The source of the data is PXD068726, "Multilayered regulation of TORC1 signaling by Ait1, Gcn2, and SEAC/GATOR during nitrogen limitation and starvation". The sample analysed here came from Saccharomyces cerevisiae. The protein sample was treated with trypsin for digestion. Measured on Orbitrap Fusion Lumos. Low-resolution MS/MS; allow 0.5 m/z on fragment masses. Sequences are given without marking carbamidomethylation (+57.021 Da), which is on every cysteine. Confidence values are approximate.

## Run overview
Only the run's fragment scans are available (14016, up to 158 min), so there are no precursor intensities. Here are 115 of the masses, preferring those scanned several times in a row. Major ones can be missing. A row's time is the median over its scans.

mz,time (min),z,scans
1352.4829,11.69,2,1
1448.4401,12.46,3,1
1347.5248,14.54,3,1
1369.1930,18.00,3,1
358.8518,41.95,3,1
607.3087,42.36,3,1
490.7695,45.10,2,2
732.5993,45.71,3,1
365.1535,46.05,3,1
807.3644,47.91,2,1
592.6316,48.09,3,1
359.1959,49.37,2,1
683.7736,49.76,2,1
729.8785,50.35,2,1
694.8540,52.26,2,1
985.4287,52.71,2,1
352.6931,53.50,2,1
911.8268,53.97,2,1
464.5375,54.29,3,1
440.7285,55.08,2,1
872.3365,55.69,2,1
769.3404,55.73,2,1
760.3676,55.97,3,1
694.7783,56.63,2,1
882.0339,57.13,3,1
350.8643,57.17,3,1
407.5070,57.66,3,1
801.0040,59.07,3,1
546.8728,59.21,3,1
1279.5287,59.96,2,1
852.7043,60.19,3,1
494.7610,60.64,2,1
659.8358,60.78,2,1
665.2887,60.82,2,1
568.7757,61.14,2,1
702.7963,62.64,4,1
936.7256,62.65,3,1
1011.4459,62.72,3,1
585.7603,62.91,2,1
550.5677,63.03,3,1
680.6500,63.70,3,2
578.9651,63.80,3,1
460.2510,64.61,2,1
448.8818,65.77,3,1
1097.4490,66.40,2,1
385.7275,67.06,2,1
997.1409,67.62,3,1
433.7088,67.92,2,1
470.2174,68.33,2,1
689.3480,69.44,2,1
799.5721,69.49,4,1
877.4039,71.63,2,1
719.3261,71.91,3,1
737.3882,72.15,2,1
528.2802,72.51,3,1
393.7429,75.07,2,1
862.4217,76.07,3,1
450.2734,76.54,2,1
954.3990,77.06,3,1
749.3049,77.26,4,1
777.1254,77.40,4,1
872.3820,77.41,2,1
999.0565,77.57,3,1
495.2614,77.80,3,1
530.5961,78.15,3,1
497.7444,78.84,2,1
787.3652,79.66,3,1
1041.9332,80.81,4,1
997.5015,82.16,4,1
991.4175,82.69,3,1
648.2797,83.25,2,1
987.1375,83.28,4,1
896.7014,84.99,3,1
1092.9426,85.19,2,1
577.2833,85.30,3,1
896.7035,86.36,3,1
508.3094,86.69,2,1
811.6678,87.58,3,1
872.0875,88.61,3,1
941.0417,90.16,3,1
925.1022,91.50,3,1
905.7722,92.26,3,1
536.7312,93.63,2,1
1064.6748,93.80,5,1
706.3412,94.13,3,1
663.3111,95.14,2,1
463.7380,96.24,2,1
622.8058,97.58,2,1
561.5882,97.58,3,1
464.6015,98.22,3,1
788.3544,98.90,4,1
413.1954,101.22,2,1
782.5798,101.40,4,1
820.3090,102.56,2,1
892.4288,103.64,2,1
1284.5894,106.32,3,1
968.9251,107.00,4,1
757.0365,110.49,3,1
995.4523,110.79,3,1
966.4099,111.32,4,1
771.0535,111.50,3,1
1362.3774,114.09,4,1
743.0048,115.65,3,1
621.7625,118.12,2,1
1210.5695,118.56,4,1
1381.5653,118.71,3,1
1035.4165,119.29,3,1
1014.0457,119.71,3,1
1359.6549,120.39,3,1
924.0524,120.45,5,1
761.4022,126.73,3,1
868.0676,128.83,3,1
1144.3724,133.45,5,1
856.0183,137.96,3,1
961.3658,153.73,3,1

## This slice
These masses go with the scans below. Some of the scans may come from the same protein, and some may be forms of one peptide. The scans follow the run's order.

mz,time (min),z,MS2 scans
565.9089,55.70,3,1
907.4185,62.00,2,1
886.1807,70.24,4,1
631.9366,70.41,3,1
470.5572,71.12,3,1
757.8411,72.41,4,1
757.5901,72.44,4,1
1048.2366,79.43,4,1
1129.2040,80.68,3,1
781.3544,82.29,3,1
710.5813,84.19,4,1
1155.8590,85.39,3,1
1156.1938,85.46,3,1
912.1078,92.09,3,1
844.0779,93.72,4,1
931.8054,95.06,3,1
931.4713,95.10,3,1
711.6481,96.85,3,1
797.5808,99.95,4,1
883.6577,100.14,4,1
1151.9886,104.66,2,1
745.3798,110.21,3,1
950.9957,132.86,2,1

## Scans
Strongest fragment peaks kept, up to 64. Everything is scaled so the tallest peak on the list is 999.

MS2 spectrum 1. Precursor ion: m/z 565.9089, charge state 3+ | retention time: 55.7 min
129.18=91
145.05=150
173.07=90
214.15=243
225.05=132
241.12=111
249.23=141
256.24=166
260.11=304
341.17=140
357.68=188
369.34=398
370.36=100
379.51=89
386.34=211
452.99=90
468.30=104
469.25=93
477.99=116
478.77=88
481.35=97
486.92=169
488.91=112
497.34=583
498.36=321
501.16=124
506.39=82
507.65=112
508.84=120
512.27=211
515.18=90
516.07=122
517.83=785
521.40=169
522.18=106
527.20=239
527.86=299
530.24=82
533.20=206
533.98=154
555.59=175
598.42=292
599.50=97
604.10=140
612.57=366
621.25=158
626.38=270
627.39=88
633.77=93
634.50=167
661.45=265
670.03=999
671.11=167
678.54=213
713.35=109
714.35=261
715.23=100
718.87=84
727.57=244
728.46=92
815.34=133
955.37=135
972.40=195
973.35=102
Assigned peaks: b2 at 256.24, b3 at 369.34, b4 at 497.34, b4++ at 249.23, b5 at 626.38, b9++ at 555.59, b10++ at 612.57, b11++ at 670.03, b12++ at 727.57, y2-H3PO4 at 145.05, y2-H2O at 225.05, y3-H3PO4 at 260.11, y9-H3PO4 at 972.40, y9-H3PO4++ or y8++ at 486.92, b3 13C at 370.36, b5 13C at 627.39
Potential peptides: {"RVLQEPDRDNDDS(+79.97)G": "near certain, 99%"}

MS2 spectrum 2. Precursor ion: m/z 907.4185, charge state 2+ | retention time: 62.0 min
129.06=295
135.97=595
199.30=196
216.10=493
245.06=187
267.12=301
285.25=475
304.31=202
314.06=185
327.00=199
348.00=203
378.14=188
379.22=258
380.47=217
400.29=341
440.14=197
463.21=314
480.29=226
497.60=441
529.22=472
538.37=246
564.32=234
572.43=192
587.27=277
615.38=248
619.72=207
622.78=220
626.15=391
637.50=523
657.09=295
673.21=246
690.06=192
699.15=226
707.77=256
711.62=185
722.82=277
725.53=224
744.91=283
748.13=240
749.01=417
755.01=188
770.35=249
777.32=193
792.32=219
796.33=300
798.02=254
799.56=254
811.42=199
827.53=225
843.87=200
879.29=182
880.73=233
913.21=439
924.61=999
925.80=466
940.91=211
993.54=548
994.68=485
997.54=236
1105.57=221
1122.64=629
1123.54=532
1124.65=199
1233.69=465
Assigned peaks: y3 at 400.29, y4 at 529.22, y5 at 657.09, y6 at 770.35, y7 at 827.53, y8 at 924.61, y8++ at 463.21, b2 at 216.10, y1-H2O at 129.06, y9-H3PO4 at 993.54, y10-H3PO4 at 1122.64, b7-H3PO4 at 792.32, Imm-Y at 135.97, y8 13C at 925.80, y10-H3PO4 13C at 1123.54
Potential peptides: {"NTSYQES(+79.97)PGLQERPK": "very likely, 95%"}

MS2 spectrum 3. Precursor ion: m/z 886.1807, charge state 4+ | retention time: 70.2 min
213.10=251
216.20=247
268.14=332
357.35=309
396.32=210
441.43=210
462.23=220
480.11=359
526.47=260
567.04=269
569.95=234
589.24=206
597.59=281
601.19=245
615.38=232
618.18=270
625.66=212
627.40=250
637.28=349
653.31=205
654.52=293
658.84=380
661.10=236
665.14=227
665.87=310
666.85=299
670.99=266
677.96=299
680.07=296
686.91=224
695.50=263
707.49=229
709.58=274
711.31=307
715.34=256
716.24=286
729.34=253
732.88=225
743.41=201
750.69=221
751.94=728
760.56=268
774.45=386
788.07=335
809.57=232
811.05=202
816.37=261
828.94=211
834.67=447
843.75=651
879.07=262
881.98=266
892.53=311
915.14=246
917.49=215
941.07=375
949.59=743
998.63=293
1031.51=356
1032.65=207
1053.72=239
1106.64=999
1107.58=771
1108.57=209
Assigned peaks: y5 at 653.31, y9 at 1106.64, y10++ at 618.18, y15++ at 892.53, y17++ at 998.63, b3 at 357.35, b7 at 715.34, b8 at 816.37, b9 at 917.49, b10 at 1031.51, b11++ at 567.04, b20-H2O++ at 1053.72, a2 at 216.20, y17-H3PO4++ or y16++ at 949.59, p-H2O++++ at 881.98, b10 13C at 1032.65, y9 13C at 1107.58
Potential peptides: {"RSLPSSSTTNTNSNVPDPS(+79.97)TPSKPNLEVNHQR": "toss-up, 45%", "RSLPSSSTTNTNSNVPDPST(+79.97)PSKPNLEVNHQR": "toss-up, 40%", "RSLPSSSTTNTNSNVPDPSTPS(+79.97)KPNLEVNHQR": "long shot, 10%"}

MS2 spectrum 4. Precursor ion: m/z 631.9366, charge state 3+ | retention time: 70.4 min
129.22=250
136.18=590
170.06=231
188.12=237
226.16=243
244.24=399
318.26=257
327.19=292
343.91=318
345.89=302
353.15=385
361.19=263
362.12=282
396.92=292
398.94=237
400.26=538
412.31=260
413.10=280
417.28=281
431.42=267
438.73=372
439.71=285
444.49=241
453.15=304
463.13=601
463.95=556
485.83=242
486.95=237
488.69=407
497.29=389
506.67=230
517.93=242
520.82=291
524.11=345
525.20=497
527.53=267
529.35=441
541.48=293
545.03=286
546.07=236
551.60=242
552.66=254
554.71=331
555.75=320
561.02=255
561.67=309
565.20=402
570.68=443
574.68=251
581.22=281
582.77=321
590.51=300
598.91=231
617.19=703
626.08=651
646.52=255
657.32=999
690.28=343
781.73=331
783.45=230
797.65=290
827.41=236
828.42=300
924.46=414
Compared with scan 2, the neutral mass is about 79.97 Da heavier. The peaks in common include that scan's y3, y4, y5, y7, y8 and y8++.
Assigned peaks: y2 at 244.24, y3 at 400.26, y4 at 529.35, y5 at 657.32, y7 at 827.41, y8 at 924.46, y8++ at 463.13, b7++ at 485.83, y2-H2O at 226.16, b8-H2O++ at 525.20, Imm-Y at 136.18
Potential peptides: {"NT(+79.97)SYQES(+79.97)PGLQERPK": "likely, 75%", "NTS(+79.97)YQES(+79.97)PGLQERPK": "long shot, 20%", "NTSY(+79.97)QES(+79.97)PGLQERPK": "long shot, 5%"}

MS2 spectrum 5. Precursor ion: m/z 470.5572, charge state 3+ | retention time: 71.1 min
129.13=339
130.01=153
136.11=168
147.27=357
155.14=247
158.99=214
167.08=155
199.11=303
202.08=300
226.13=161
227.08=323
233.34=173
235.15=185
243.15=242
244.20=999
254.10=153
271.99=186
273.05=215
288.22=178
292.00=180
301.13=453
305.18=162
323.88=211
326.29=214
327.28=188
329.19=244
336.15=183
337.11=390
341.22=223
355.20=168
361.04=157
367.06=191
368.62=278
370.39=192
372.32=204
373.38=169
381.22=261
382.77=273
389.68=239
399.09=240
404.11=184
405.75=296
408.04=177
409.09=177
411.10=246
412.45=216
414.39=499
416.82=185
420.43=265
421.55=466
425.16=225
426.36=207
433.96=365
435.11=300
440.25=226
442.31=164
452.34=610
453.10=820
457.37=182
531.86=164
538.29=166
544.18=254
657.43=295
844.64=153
Assigned peaks: y1 at 147.27, y2 at 244.20, y3 at 381.22, y4 at 544.18, y5 at 657.43, y5++ at 329.19, b2 at 202.08, b8++ at 433.96, y1-H2O at 129.13, y2-H2O at 226.13, b4-NH3 at 453.10, Imm-Y at 136.11
Potential peptides: {"SNTS(+79.97)PSVLYHPK": "toss-up, 45%", "SNT(+79.97)SPSVLYHPK": "long shot, 30%", "S(+79.97)NTSPSVLYHPK": "long shot, 20%", "SNTSPS(+79.97)VLYHPK": "long shot, 5%"}

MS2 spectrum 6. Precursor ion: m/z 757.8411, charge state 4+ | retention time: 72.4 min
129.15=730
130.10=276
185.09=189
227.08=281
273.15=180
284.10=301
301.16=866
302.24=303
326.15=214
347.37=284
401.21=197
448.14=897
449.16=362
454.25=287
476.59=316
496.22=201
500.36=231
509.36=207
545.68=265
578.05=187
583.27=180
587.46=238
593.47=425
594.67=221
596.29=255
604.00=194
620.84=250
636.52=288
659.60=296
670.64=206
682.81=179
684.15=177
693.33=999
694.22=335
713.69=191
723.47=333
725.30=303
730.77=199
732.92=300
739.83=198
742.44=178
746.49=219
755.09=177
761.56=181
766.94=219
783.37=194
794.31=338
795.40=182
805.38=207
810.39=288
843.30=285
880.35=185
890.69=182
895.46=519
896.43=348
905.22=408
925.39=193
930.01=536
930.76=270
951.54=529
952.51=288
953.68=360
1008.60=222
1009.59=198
Assigned peaks: y5 at 509.36, y6 at 596.29, y7 at 693.33, y7++ at 347.37, y8 at 794.31, y9 at 895.46, y10 at 1008.60, y13++ at 682.81, b2 at 301.16, b3 at 448.14, b15+++ at 593.47, b16++ at 953.68, y1-H2O at 129.15, b8-H3PO4 at 925.39, b14-H3PO4++ at 783.37, b15-H2O++ at 880.35, a2 or b4++ at 273.15, p-H3PO4++++ at 732.92, b3 13C at 449.16, y7 13C at 694.22, y8 13C at 795.40, y9 13C at 896.43
Potential peptides: {"YHFPS(+79.97)SSHSHSNSQNELLTTPSSSSTK as its M+1 isotope": "long shot, 25%", "YHFPSSS(+79.97)HSHSNSQNELLTTPSSSSTK as its M+1 isotope": "long shot, 20%", "YHFPSSSHSHS(+79.97)NSQNELLTTPSSSSTK as its M+1 isotope": "long shot, 15%", "YHFPSS(+79.97)SHSHSNSQNELLTTPSSSSTK as its M+1 isotope": "long shot, 15%"}

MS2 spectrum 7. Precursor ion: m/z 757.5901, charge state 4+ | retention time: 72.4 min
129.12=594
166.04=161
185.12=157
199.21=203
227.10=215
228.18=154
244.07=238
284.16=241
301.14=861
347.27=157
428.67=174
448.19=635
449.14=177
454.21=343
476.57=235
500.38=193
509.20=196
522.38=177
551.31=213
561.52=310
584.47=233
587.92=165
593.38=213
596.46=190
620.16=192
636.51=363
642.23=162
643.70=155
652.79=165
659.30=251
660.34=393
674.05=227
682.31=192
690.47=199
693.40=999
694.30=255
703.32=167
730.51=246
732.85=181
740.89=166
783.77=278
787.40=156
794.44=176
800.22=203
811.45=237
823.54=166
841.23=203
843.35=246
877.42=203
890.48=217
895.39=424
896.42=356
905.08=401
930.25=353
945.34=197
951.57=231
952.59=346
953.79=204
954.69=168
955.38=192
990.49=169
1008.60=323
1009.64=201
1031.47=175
Assigned peaks: y5 at 509.20, y6 at 596.46, y7 at 693.40, y7++ at 347.27, y8 at 794.44, y9 at 895.39, y10 at 1008.60, y11++ at 561.52, b2 at 301.14, b3 at 448.19, b10++ at 584.47, b16+++ at 636.51, y1-H2O at 129.12, b14-H2O++ at 823.54, b16-H3PO4++ at 905.08, y13-H2O++ or b17+++ at 674.05, y9-H2O or y25-H3PO4+++ at 877.42, y10-H2O or y18-H2O++ at 990.49, b3 13C at 449.14, y7 13C at 694.30, y10 13C at 1009.64
Potential peptides: {"YHFPSSSHSHSNS(+79.97)QNELLTTPSSSSTK": "long shot, 20%", "YHFPS(+79.97)SSHSHSNSQNELLTTPSSSSTK": "long shot, 20%", "YHFPSSSHSHS(+79.97)NSQNELLTTPSSSSTK": "long shot, 15%", "YHFPSSS(+79.97)HSHSNSQNELLTTPSSSSTK": "long shot, 15%"}

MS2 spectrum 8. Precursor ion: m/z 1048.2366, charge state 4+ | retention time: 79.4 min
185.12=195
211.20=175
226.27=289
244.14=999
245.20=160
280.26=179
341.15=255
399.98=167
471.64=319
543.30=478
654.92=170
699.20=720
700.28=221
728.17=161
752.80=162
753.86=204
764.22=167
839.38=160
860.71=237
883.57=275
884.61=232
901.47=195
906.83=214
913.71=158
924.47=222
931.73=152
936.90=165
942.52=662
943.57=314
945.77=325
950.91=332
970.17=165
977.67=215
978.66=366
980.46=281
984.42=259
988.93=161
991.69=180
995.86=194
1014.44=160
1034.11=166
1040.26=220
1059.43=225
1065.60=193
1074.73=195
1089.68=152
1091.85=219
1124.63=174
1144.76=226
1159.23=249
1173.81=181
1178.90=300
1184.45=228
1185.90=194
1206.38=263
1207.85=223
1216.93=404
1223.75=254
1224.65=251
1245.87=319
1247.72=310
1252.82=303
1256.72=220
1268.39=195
Assigned peaks: y5 at 543.30, y9 at 942.52, y12 at 1223.75, y28+++ at 977.67, b24+++ at 913.71, y9-H2O at 924.47, b22-H2O++ at 1256.72, b2 or y2 at 244.14, b3-H2O or y3-H2O at 341.15, y9 13C at 943.57
Potential peptides: {"ENDT(+79.97)TTTTNTTLQDRRDSDNAVHAAASPLAPSNTPSDPK": "long shot, 20%", "ENDTT(+79.97)TTTNTTLQDRRDSDNAVHAAASPLAPSNTPSDPK": "long shot, 15%", "ENDTTTTTNTTLQDRRDSDNAVHAAAS(+79.97)PLAPSNTPSDPK": "long shot, 10%", "ENDTTT(+79.97)TTNTTLQDRRDSDNAVHAAASPLAPSNTPSDPK": "long shot, 10%"}

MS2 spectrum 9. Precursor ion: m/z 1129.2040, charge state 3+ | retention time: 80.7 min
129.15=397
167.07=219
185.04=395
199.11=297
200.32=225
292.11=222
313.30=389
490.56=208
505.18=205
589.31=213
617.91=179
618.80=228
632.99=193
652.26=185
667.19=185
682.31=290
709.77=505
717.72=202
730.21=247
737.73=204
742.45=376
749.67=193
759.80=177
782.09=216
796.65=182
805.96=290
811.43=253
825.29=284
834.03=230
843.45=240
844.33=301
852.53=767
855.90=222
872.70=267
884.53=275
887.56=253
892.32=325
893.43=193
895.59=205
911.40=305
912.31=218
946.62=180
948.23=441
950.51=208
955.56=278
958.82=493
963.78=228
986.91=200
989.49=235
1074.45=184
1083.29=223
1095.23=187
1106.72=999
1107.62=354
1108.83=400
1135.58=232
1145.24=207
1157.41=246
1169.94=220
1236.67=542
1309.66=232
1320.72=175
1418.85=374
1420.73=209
Assigned peaks: y7 at 895.59, y9 at 1106.72, y10++ at 617.91, y12 at 1418.85, y15++ at 852.53, y17++ at 958.82, y20++ at 1108.83, y22+++ at 811.43, b9 at 955.56, y9 13C at 1107.62
Potential peptides: {"S(+79.97)LPSSSTTNTNSNVPDPSTPSKPNLEVNHQR": "long shot, 30%", "SLPS(+79.97)SSTTNTNSNVPDPSTPSKPNLEVNHQR": "long shot, 15%", "SLPSS(+79.97)STTNTNSNVPDPSTPSKPNLEVNHQR": "long shot, 10%", "SLPSSS(+79.97)TTNTNSNVPDPSTPSKPNLEVNHQR": "long shot, 10%"}

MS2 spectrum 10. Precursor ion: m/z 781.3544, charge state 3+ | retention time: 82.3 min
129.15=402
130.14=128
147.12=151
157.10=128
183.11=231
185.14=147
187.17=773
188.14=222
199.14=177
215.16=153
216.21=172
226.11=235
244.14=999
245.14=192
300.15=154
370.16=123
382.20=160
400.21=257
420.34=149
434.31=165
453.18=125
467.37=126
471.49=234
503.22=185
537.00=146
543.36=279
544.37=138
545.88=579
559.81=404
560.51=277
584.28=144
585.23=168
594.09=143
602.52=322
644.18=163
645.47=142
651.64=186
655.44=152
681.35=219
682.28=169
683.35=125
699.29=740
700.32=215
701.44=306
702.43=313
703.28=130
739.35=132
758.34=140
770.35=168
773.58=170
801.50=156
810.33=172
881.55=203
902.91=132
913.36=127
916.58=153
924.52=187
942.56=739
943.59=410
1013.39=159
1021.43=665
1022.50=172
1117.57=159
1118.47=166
Assigned peaks: y1 at 147.12, y2 at 244.14, y5 at 543.36, y7 at 758.34, y9 at 942.56, b5 at 503.22, b6 at 602.52, b7 at 739.35, b7++ at 370.16, b8 at 810.33, b9 at 881.55, b11++ at 560.51, y1-H2O at 129.15, b2-H2O at 185.14, b3-H2O at 300.15, b6-H2O at 584.28, b6-NH3 at 585.23, b12-H3PO4++ at 559.81, y9-H2O or a10 at 924.52, y20++ or y10 at 1013.39, b11-H3PO4 or y21-H3PO4++ at 1021.43, y9 13C at 943.59
Potential peptides: {"DSDNAVHAAAS(+79.97)PLAPSNTPSDPK": "near certain, 99%"}

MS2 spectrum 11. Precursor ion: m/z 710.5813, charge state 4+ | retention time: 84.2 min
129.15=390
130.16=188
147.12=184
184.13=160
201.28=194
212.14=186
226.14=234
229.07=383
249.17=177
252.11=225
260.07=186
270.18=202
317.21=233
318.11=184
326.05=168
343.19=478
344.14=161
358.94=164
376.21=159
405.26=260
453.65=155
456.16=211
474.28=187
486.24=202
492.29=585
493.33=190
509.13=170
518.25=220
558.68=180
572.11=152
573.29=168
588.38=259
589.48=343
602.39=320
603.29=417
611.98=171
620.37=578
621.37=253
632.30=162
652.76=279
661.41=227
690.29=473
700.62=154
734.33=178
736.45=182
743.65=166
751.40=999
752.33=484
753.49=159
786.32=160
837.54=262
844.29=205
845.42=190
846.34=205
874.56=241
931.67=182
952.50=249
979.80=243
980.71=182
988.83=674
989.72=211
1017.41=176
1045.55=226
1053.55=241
Assigned peaks: y1 at 147.12, y4 at 405.26, y5 at 492.29, y6 at 620.37, y7 at 751.40, y7++ at 376.21, b2 at 229.07, b3 at 343.19, b17++ at 988.83, y1-H2O at 129.15, y5-H2O at 474.28, y6-NH3 at 603.29, y7-NH3 at 734.33, b2-NH3 at 212.14, y5 13C at 493.33, y6 13C at 621.37, y7 13C at 752.33
Potential peptides: {"NNNITDSKKDPNEEFNDIMQSSGNK": "very likely, 90%"}

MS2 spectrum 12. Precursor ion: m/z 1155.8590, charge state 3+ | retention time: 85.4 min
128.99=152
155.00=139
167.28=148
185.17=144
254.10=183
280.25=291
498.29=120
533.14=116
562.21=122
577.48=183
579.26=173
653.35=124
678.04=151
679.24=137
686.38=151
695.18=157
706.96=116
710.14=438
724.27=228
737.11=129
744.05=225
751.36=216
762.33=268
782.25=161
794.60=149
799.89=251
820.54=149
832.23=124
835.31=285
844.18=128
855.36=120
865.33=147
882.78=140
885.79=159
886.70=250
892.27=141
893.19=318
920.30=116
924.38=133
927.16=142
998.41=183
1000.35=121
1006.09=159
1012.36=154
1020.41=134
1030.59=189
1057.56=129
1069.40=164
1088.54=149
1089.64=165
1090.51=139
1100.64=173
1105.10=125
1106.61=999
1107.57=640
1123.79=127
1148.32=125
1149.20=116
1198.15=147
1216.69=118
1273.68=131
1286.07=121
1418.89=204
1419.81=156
Assigned peaks: y5 at 653.35, y6 at 782.25, y9 at 1106.61, y12 at 1418.89, y12++ at 710.14, y17++ at 998.41, y19++ at 1105.10, b24++ at 1286.07, y9-H2O at 1088.54, y9-NH3 at 1089.64, y10-H2O at 1216.69, b3-H3PO4 at 280.25, b13-H3PO4 at 1273.68, y9-NH3 13C at 1090.51, y9 13C at 1107.57, y12 13C at 1419.81
Potential peptides: {"S(+79.97)LPSSSTTNTNSNVPDPST(+79.97)PSKPNLEVNHQR": "long shot, 30%", "SLPS(+79.97)SSTTNTNSNVPDPST(+79.97)PSKPNLEVNHQR": "long shot, 20%", "SLPSSS(+79.97)TTNTNSNVPDPST(+79.97)PSKPNLEVNHQR": "long shot, 10%", "SLPSS(+79.97)STTNTNSNVPDPST(+79.97)PSKPNLEVNHQR": "long shot, 10%"}

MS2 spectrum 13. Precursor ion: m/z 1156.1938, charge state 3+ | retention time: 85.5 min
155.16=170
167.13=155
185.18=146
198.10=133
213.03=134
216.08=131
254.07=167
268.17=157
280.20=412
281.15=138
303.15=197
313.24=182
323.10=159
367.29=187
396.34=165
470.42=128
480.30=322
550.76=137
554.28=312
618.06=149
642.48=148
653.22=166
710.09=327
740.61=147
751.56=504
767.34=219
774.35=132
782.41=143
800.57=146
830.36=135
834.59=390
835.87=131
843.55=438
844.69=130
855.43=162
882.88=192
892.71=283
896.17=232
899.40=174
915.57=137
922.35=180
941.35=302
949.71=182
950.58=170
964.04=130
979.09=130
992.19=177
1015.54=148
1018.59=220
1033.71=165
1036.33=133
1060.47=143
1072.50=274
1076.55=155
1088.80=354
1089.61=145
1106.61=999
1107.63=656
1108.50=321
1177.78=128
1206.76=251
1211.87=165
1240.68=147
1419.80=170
Assigned peaks: y2 at 303.15, y4 at 554.28, y5 at 653.22, y6 at 782.41, y9 at 1106.61, y10++ at 618.06, y12++ at 710.09, y13++ at 800.57, y15++ at 892.71, y13-H3PO4++ at 751.56, b3-H3PO4 at 280.20, b4-H3PO4 at 367.29, b11-H3PO4 at 1072.50, b19-H2O++ at 1015.54, y17-H3PO4++ or y16++ at 949.71, y9 13C at 1107.63
Potential peptides: {"S(+79.97)LPSSSTTNTNSNVPDPST(+79.97)PSKPNLEVNHQR as its M+1 isotope": "long shot, 30%", "SLPS(+79.97)SSTTNTNSNVPDPST(+79.97)PSKPNLEVNHQR as its M+1 isotope": "long shot, 10%", "SLPSSS(+79.97)TTNTNSNVPDPST(+79.97)PSKPNLEVNHQR as its M+1 isotope": "long shot, 10%", "SLPSS(+79.97)STTNTNSNVPDPST(+79.97)PSKPNLEVNHQR as its M+1 isotope": "long shot, 5%"}

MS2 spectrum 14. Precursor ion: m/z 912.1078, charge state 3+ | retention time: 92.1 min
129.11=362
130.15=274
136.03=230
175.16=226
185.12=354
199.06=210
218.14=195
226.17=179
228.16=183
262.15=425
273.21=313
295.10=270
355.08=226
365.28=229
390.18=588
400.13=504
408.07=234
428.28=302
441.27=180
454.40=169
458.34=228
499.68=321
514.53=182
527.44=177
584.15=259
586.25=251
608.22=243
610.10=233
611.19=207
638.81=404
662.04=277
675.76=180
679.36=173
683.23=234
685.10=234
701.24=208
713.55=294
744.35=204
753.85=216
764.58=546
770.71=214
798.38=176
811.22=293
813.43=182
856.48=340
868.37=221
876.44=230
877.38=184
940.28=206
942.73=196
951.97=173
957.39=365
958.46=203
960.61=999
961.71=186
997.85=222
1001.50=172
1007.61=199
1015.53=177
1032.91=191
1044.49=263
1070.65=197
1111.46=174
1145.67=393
Assigned peaks: y1 at 175.16, y3 at 400.13, y7 at 856.48, y8 at 957.39, y9 at 1044.49, y10 at 1145.67, y18++ at 960.61, b2 at 262.15, b3 at 390.18, b21++ at 1111.46, b7-NH3 at 798.38, y8 13C at 958.46
Potential peptides: {"FNQIPSQPPTSASSFTSTNNNNPQR": "very likely, 90%"}

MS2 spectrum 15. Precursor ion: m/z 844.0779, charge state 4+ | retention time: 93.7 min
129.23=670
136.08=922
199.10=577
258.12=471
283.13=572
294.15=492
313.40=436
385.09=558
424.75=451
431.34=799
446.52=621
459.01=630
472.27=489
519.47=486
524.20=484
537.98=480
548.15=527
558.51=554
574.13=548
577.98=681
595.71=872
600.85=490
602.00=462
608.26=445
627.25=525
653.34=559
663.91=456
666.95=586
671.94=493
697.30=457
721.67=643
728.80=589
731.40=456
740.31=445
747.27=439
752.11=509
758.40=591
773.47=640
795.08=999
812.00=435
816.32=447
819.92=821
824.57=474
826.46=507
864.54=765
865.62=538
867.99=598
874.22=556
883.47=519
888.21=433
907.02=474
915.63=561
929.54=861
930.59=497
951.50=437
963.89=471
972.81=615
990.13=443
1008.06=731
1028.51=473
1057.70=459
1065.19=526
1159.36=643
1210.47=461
Assigned peaks: y3 at 385.09, y4 at 472.27, y9 at 1057.70, y14++ at 816.32, y15++ at 874.22, b19++ at 1159.36, y8 or b15++ at 929.54, p-H3PO4++++ at 819.92, Imm-Y at 136.08
Potential peptides: {"SSYS(+79.97)STYYENALT(+79.97)DDDNDDKDNDISHTK": "long shot, 5%", "S(+79.97)SYS(+79.97)STYYENALTDDDNDDKDNDISHTK": "long shot, 5%", "SSYSS(+79.97)TYYENALT(+79.97)DDDNDDKDNDISHTK": "long shot, 5%", "S(+79.97)S(+79.97)YSSTYYENALTDDDNDDKDNDISHTK": "long shot, 5%"}

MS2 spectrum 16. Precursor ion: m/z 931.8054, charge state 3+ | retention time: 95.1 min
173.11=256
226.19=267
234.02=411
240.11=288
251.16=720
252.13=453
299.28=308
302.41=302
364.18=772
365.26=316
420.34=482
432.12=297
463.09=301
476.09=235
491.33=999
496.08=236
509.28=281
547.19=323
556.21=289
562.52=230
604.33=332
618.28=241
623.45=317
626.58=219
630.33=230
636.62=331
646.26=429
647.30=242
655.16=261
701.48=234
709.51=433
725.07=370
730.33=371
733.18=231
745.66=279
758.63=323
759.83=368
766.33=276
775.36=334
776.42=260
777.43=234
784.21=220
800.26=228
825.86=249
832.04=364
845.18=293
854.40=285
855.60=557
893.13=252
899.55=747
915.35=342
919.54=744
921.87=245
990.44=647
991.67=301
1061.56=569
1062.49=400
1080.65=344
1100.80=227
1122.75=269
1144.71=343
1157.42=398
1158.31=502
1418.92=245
Assigned peaks: y3++ at 173.11, y7 at 647.30, y9 at 775.36, y11 at 919.54, y12 at 990.44, y12++ at 496.08, y13 at 1061.56, y17++ at 709.51, y21++ at 921.87, b2 at 251.16, b3 at 364.18, b8 at 854.40, y7-NH3 at 630.33, b7-NH3 at 766.33, b18-H2O++ at 893.13, y4 or y10++ at 432.12, y13 13C at 1062.49
Potential peptides: {"IHLPPPQAPAVSS(+79.97)PGTTAAGSGAGTGSGIR as its M+1 isotope": "toss-up, 60%", "IHLPPPQAPAVS(+79.97)SPGTTAAGSGAGTGSGIR as its M+1 isotope": "long shot, 30%"}

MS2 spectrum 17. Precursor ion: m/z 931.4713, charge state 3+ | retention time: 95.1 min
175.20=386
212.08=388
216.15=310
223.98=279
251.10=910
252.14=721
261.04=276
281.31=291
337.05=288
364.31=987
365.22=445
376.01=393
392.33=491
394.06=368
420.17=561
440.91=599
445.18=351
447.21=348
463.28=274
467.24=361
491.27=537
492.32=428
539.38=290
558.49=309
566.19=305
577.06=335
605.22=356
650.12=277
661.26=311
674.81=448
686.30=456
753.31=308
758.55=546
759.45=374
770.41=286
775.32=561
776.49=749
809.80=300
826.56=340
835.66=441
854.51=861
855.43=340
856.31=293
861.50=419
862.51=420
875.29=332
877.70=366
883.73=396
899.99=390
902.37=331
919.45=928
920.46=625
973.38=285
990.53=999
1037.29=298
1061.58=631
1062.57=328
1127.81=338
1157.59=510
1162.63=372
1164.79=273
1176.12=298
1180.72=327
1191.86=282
Assigned peaks: y1 at 175.20, y9 at 775.32, y10 at 862.51, y11 at 919.45, y12 at 990.53, y13 at 1061.58, y14 at 1162.63, y16++ at 661.26, b2 at 251.10, b3 at 364.31, b7++ at 392.33, b8 at 854.51, b8 13C at 855.43, y11 13C at 920.46, y13 13C at 1062.57
Potential peptides: {"IHLPPPQAPAVSS(+79.97)PGTTAAGSGAGTGSGIR": "likely, 65%", "IHLPPPQAPAVS(+79.97)SPGTTAAGSGAGTGSGIR": "long shot, 30%"}

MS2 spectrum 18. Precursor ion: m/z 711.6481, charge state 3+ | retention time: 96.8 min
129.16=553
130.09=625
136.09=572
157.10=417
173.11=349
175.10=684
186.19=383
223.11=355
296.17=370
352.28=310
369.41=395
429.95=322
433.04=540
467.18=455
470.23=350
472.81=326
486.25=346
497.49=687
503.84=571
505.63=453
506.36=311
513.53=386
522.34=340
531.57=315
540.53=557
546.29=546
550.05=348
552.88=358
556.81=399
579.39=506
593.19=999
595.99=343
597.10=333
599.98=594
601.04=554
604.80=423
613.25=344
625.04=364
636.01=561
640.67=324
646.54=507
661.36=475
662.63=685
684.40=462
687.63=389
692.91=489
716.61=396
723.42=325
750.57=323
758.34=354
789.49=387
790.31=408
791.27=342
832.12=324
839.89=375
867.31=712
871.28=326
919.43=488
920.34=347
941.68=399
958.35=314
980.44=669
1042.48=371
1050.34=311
Assigned peaks: y1 at 175.10, y4 at 546.29, y5 at 661.36, y6 at 790.31, y7 at 919.43, y1-H2O at 157.10, y7 13C at 920.34
Potential peptides: {"IQNEDQDEELEEDLEER": "very likely, 90%"}

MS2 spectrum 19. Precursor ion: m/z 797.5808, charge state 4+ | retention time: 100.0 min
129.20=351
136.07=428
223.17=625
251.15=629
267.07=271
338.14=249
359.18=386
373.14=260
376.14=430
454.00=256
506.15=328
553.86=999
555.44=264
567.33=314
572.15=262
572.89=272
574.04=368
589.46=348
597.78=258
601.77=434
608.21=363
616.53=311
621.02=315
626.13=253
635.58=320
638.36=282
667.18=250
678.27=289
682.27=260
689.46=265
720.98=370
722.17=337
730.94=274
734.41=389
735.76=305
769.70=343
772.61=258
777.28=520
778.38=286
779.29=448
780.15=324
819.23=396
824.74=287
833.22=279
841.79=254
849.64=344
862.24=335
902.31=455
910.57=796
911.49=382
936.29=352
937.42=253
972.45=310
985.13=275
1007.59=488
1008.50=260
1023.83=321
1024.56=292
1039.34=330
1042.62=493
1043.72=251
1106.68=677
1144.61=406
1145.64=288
Assigned peaks: y3 at 376.14, y5 at 589.46, y7 at 849.64, y8 at 936.29, y9 at 1007.59, y10 at 1144.61, y10++ at 572.89, b2 at 251.15, b3 at 338.14, b5 at 567.33, b6 at 682.27, b8 at 910.57, b9 at 1039.34, b14++ at 824.74, y1-H2O at 129.20, a2 at 223.17, y15-H3PO4++ or y22-H3PO4+++ at 841.79, b8 13C at 911.49, y8 13C at 937.42, y9 13C at 1008.50, y10 13C at 1145.64
Potential peptides: {"HISNDDDIENS(+79.97)SQLS(+79.97)NIHASMENVNDK as its M+1 isotope": "toss-up, 50%", "HISNDDDIENSS(+79.97)QLS(+79.97)NIHASMENVNDK as its M+1 isotope": "toss-up, 45%"}

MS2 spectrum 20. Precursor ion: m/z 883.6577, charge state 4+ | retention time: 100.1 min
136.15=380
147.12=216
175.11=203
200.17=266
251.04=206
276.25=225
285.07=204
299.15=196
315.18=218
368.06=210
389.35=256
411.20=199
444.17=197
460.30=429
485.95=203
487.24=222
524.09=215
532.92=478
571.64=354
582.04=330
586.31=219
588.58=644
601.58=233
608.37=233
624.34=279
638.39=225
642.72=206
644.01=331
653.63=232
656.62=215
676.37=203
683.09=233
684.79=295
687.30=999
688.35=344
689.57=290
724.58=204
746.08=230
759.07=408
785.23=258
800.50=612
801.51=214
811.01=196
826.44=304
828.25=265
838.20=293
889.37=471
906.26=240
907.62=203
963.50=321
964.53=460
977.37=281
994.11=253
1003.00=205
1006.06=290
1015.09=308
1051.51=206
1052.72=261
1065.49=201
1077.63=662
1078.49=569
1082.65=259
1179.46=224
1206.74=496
Assigned peaks: y1 at 175.11, y2 at 276.25, y3 at 389.35, y4 at 460.30, y5 at 588.58, y6 at 687.30, y7 at 800.50, y8 at 963.50, y9 at 1077.63, y10 at 1206.74, y17++ at 994.11, b2 at 285.07, b4 at 487.24, b5 at 586.31, b9++ at 582.04, b9-H3PO4++ at 532.92, b11-H3PO4++ at 638.39, b13-H3PO4++ at 724.58, b15-H2O++ at 889.37, Imm-Y at 136.15, y6 13C at 688.35, y7 13C at 801.51, y9 13C at 1078.49
Potential peptides: {"RKSDVT(+79.97)HEEPNN(+0.98)GSYSSNNQENYLVQALTR": "toss-up, 60%", "RKSDVT(+79.97)HEEPNNGSYSSN(+0.98)NQENYLVQALTR": "long shot, 10%", "RKSDVT(+79.97)HEEPN(+0.98)NGSYSSNNQENYLVQALTR": "long shot, 5%", "RKSDVT(+79.97)HEEPNNGSYSSNN(+0.98)QENYLVQALTR": "long shot, 5%"}

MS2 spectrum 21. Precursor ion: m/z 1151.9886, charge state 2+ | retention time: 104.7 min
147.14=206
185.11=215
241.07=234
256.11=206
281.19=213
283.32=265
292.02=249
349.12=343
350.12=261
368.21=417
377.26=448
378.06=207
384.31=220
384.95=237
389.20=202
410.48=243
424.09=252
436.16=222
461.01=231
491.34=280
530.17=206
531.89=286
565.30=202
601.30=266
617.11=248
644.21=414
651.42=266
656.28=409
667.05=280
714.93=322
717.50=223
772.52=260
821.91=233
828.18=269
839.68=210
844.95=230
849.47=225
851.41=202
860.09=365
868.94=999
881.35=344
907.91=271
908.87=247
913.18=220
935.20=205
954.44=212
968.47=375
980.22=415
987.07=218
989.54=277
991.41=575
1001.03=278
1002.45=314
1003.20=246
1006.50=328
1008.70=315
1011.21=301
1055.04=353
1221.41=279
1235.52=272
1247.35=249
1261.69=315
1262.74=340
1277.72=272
Assigned peaks: y1 at 147.14, y4 at 436.16, y5 at 565.30, y8 at 935.20, y9 at 1006.50, y12 at 1262.74, y16++ at 868.94, y18++ at 1001.03, y9-NH3 at 989.54, y14-H3PO4++ at 714.93
Potential peptides: {"NTSS(+79.97)PPIS(+79.97)PNAAAIQEEDSSK": "toss-up, 55%", "NT(+79.97)SSPPIS(+79.97)PNAAAIQEEDSSK": "long shot, 20%", "NTS(+79.97)SPPIS(+79.97)PNAAAIQEEDSSK": "long shot, 15%"}

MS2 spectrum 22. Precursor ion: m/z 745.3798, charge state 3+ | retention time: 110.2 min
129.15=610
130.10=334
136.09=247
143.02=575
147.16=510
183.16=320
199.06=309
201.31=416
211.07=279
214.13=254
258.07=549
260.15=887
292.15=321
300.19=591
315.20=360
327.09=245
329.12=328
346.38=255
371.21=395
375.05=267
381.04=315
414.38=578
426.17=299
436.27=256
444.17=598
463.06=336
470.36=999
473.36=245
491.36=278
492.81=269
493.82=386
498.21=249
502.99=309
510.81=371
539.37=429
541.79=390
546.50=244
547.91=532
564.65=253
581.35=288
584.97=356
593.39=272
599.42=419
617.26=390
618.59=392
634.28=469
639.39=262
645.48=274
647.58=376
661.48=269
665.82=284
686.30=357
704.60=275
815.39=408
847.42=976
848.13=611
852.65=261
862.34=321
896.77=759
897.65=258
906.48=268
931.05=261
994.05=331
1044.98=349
Assigned peaks: y1 at 147.16, y2 at 260.15, y4 at 470.36, y7 at 862.34, y10++ at 634.28, y14++ at 848.13, y15++ at 896.77, b2 at 143.02, b3 at 214.13, b4 at 329.12, b13++ at 686.30, b17++ at 931.05, y1-H2O at 129.15, b6 or y5-H3PO4 at 539.37
Potential peptides: {"AAADLPPSMIQM(+15.99)EPKS(+79.97)PILK as its M+1 isotope": "likely, 65%", "AAADLPPSM(+15.99)IQMEPKS(+79.97)PILK as its M+1 isotope": "long shot, 35%"}

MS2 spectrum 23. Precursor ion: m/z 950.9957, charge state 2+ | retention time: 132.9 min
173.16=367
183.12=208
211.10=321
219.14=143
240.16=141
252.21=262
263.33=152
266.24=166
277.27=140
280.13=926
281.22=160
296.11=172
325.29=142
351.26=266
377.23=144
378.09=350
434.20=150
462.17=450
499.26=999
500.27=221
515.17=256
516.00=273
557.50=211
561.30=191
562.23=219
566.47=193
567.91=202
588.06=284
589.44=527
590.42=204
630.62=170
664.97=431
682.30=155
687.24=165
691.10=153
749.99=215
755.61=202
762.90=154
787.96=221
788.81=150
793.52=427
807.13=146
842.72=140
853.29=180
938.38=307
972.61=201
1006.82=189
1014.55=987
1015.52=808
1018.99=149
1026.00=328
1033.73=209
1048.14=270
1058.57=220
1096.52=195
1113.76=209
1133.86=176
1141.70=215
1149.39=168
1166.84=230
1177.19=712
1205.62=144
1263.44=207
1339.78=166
Assigned peaks: y5 at 499.26, y10 at 1014.55, y11++ at 557.50, b3 at 378.09, b2-H3PO4 at 183.12, b3-H3PO4 at 280.13, y11 or b10 at 1113.76, y5 13C at 500.27, y10 13C at 1015.52
Potential peptides: {"S(+79.97)IPLSPIVPESSDPAALK": "very likely, 85%", "SIPLS(+79.97)PIVPESSDPAALK": "long shot, 5%"}

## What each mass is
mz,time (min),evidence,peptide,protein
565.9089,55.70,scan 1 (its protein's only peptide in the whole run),RVLQEPDRDNDDS(+79.97)G,NTC20 (rests on one peptide)
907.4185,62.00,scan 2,NTSYQES(+79.97)PGLQERPK,CNM67
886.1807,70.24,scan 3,RSLPSSSTTNTNSNVPDPS(+79.97)TPSKPNLEVNHQR (site uncertain),PPZ1
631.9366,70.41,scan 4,NT(+79.97)SYQES(+79.97)PGLQERPK (site uncertain),CNM67
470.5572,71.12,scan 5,SNTS(+79.97)PSVLYHPK (site uncertain),NIS1
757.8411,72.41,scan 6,YHFPS(+79.97)SSHSHSNSQNELLTTPSSSSTK as its M+1 isotope (only a guess),"PPZ1, if the peptide is right"
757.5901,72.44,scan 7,YHFPSSSHSHSNS(+79.97)QNELLTTPSSSSTK (only a guess),"PPZ1, if the peptide is right"
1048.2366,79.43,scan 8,ENDT(+79.97)TTTTNTTLQDRRDSDNAVHAAASPLAPSNTPSDPK (only a guess),"UME6, if the peptide is right"
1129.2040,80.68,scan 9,S(+79.97)LPSSSTTNTNSNVPDPSTPSKPNLEVNHQR (only a guess),"PPZ1, if the peptide is right"
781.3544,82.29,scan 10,DSDNAVHAAAS(+79.97)PLAPSNTPSDPK,UME6
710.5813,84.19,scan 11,NNNITDSKKDPNEEFNDIMQSSGNK,PPZ1
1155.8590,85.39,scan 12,S(+79.97)LPSSSTTNTNSNVPDPST(+79.97)PSKPNLEVNHQR (only a guess),"PPZ1, if the peptide is right"
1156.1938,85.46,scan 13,S(+79.97)LPSSSTTNTNSNVPDPST(+79.97)PSKPNLEVNHQR as its M+1 isotope (only a guess),"PPZ1, if the peptide is right"
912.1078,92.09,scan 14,FNQIPSQPPTSASSFTSTNNNNPQR,UME6
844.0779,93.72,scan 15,SSYS(+79.97)STYYENALT(+79.97)DDDNDDKDNDISHTK (only a guess),"PPZ1, if the peptide is right"
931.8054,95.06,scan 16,IHLPPPQAPAVSS(+79.97)PGTTAAGSGAGTGSGIR as its M+1 isotope (site uncertain),UME6
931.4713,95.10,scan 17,IHLPPPQAPAVSS(+79.97)PGTTAAGSGAGTGSGIR (site uncertain),UME6
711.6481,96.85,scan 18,IQNEDQDEELEEDLEER,NAP1
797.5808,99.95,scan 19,HISNDDDIENS(+79.97)SQLS(+79.97)NIHASMENVNDK as its M+1 isotope (site uncertain),PPZ1
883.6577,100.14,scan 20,RKSDVT(+79.97)HEEPNN(+0.98)GSYSSNNQENYLVQALTR (uncertain),PPZ1
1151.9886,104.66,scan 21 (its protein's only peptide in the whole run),NTSS(+79.97)PPIS(+79.97)PNAAAIQEEDSSK (site uncertain),PEA2 (rests on one peptide)
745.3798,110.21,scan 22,AAADLPPSMIQM(+15.99)EPKS(+79.97)PILK as its M+1 isotope (site uncertain),PPZ1
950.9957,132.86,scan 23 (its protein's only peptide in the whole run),S(+79.97)IPLSPIVPESSDPAALK (site uncertain),GCN4 (rests on one peptide)

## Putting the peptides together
- Scans 3, 11, 19, 20 and 22: 5 peptides of Serine/threonine-protein phosphatase PP-Z1 (PPZ1, P26570). These scans cover residues 48-79, 127-146, 207-236 and 300-351 of its 692 residues. Scans 6, 7, 9, 12, 13 and 15 may belong here too.
- Scans 10, 14, 16 and 17: 3 peptides of Transcriptional regulatory protein UME6 (UME6, P39001). These scans cover residues 140-162, 217-246 and 418-442 of its 836 residues. Scan 8 may belong here too.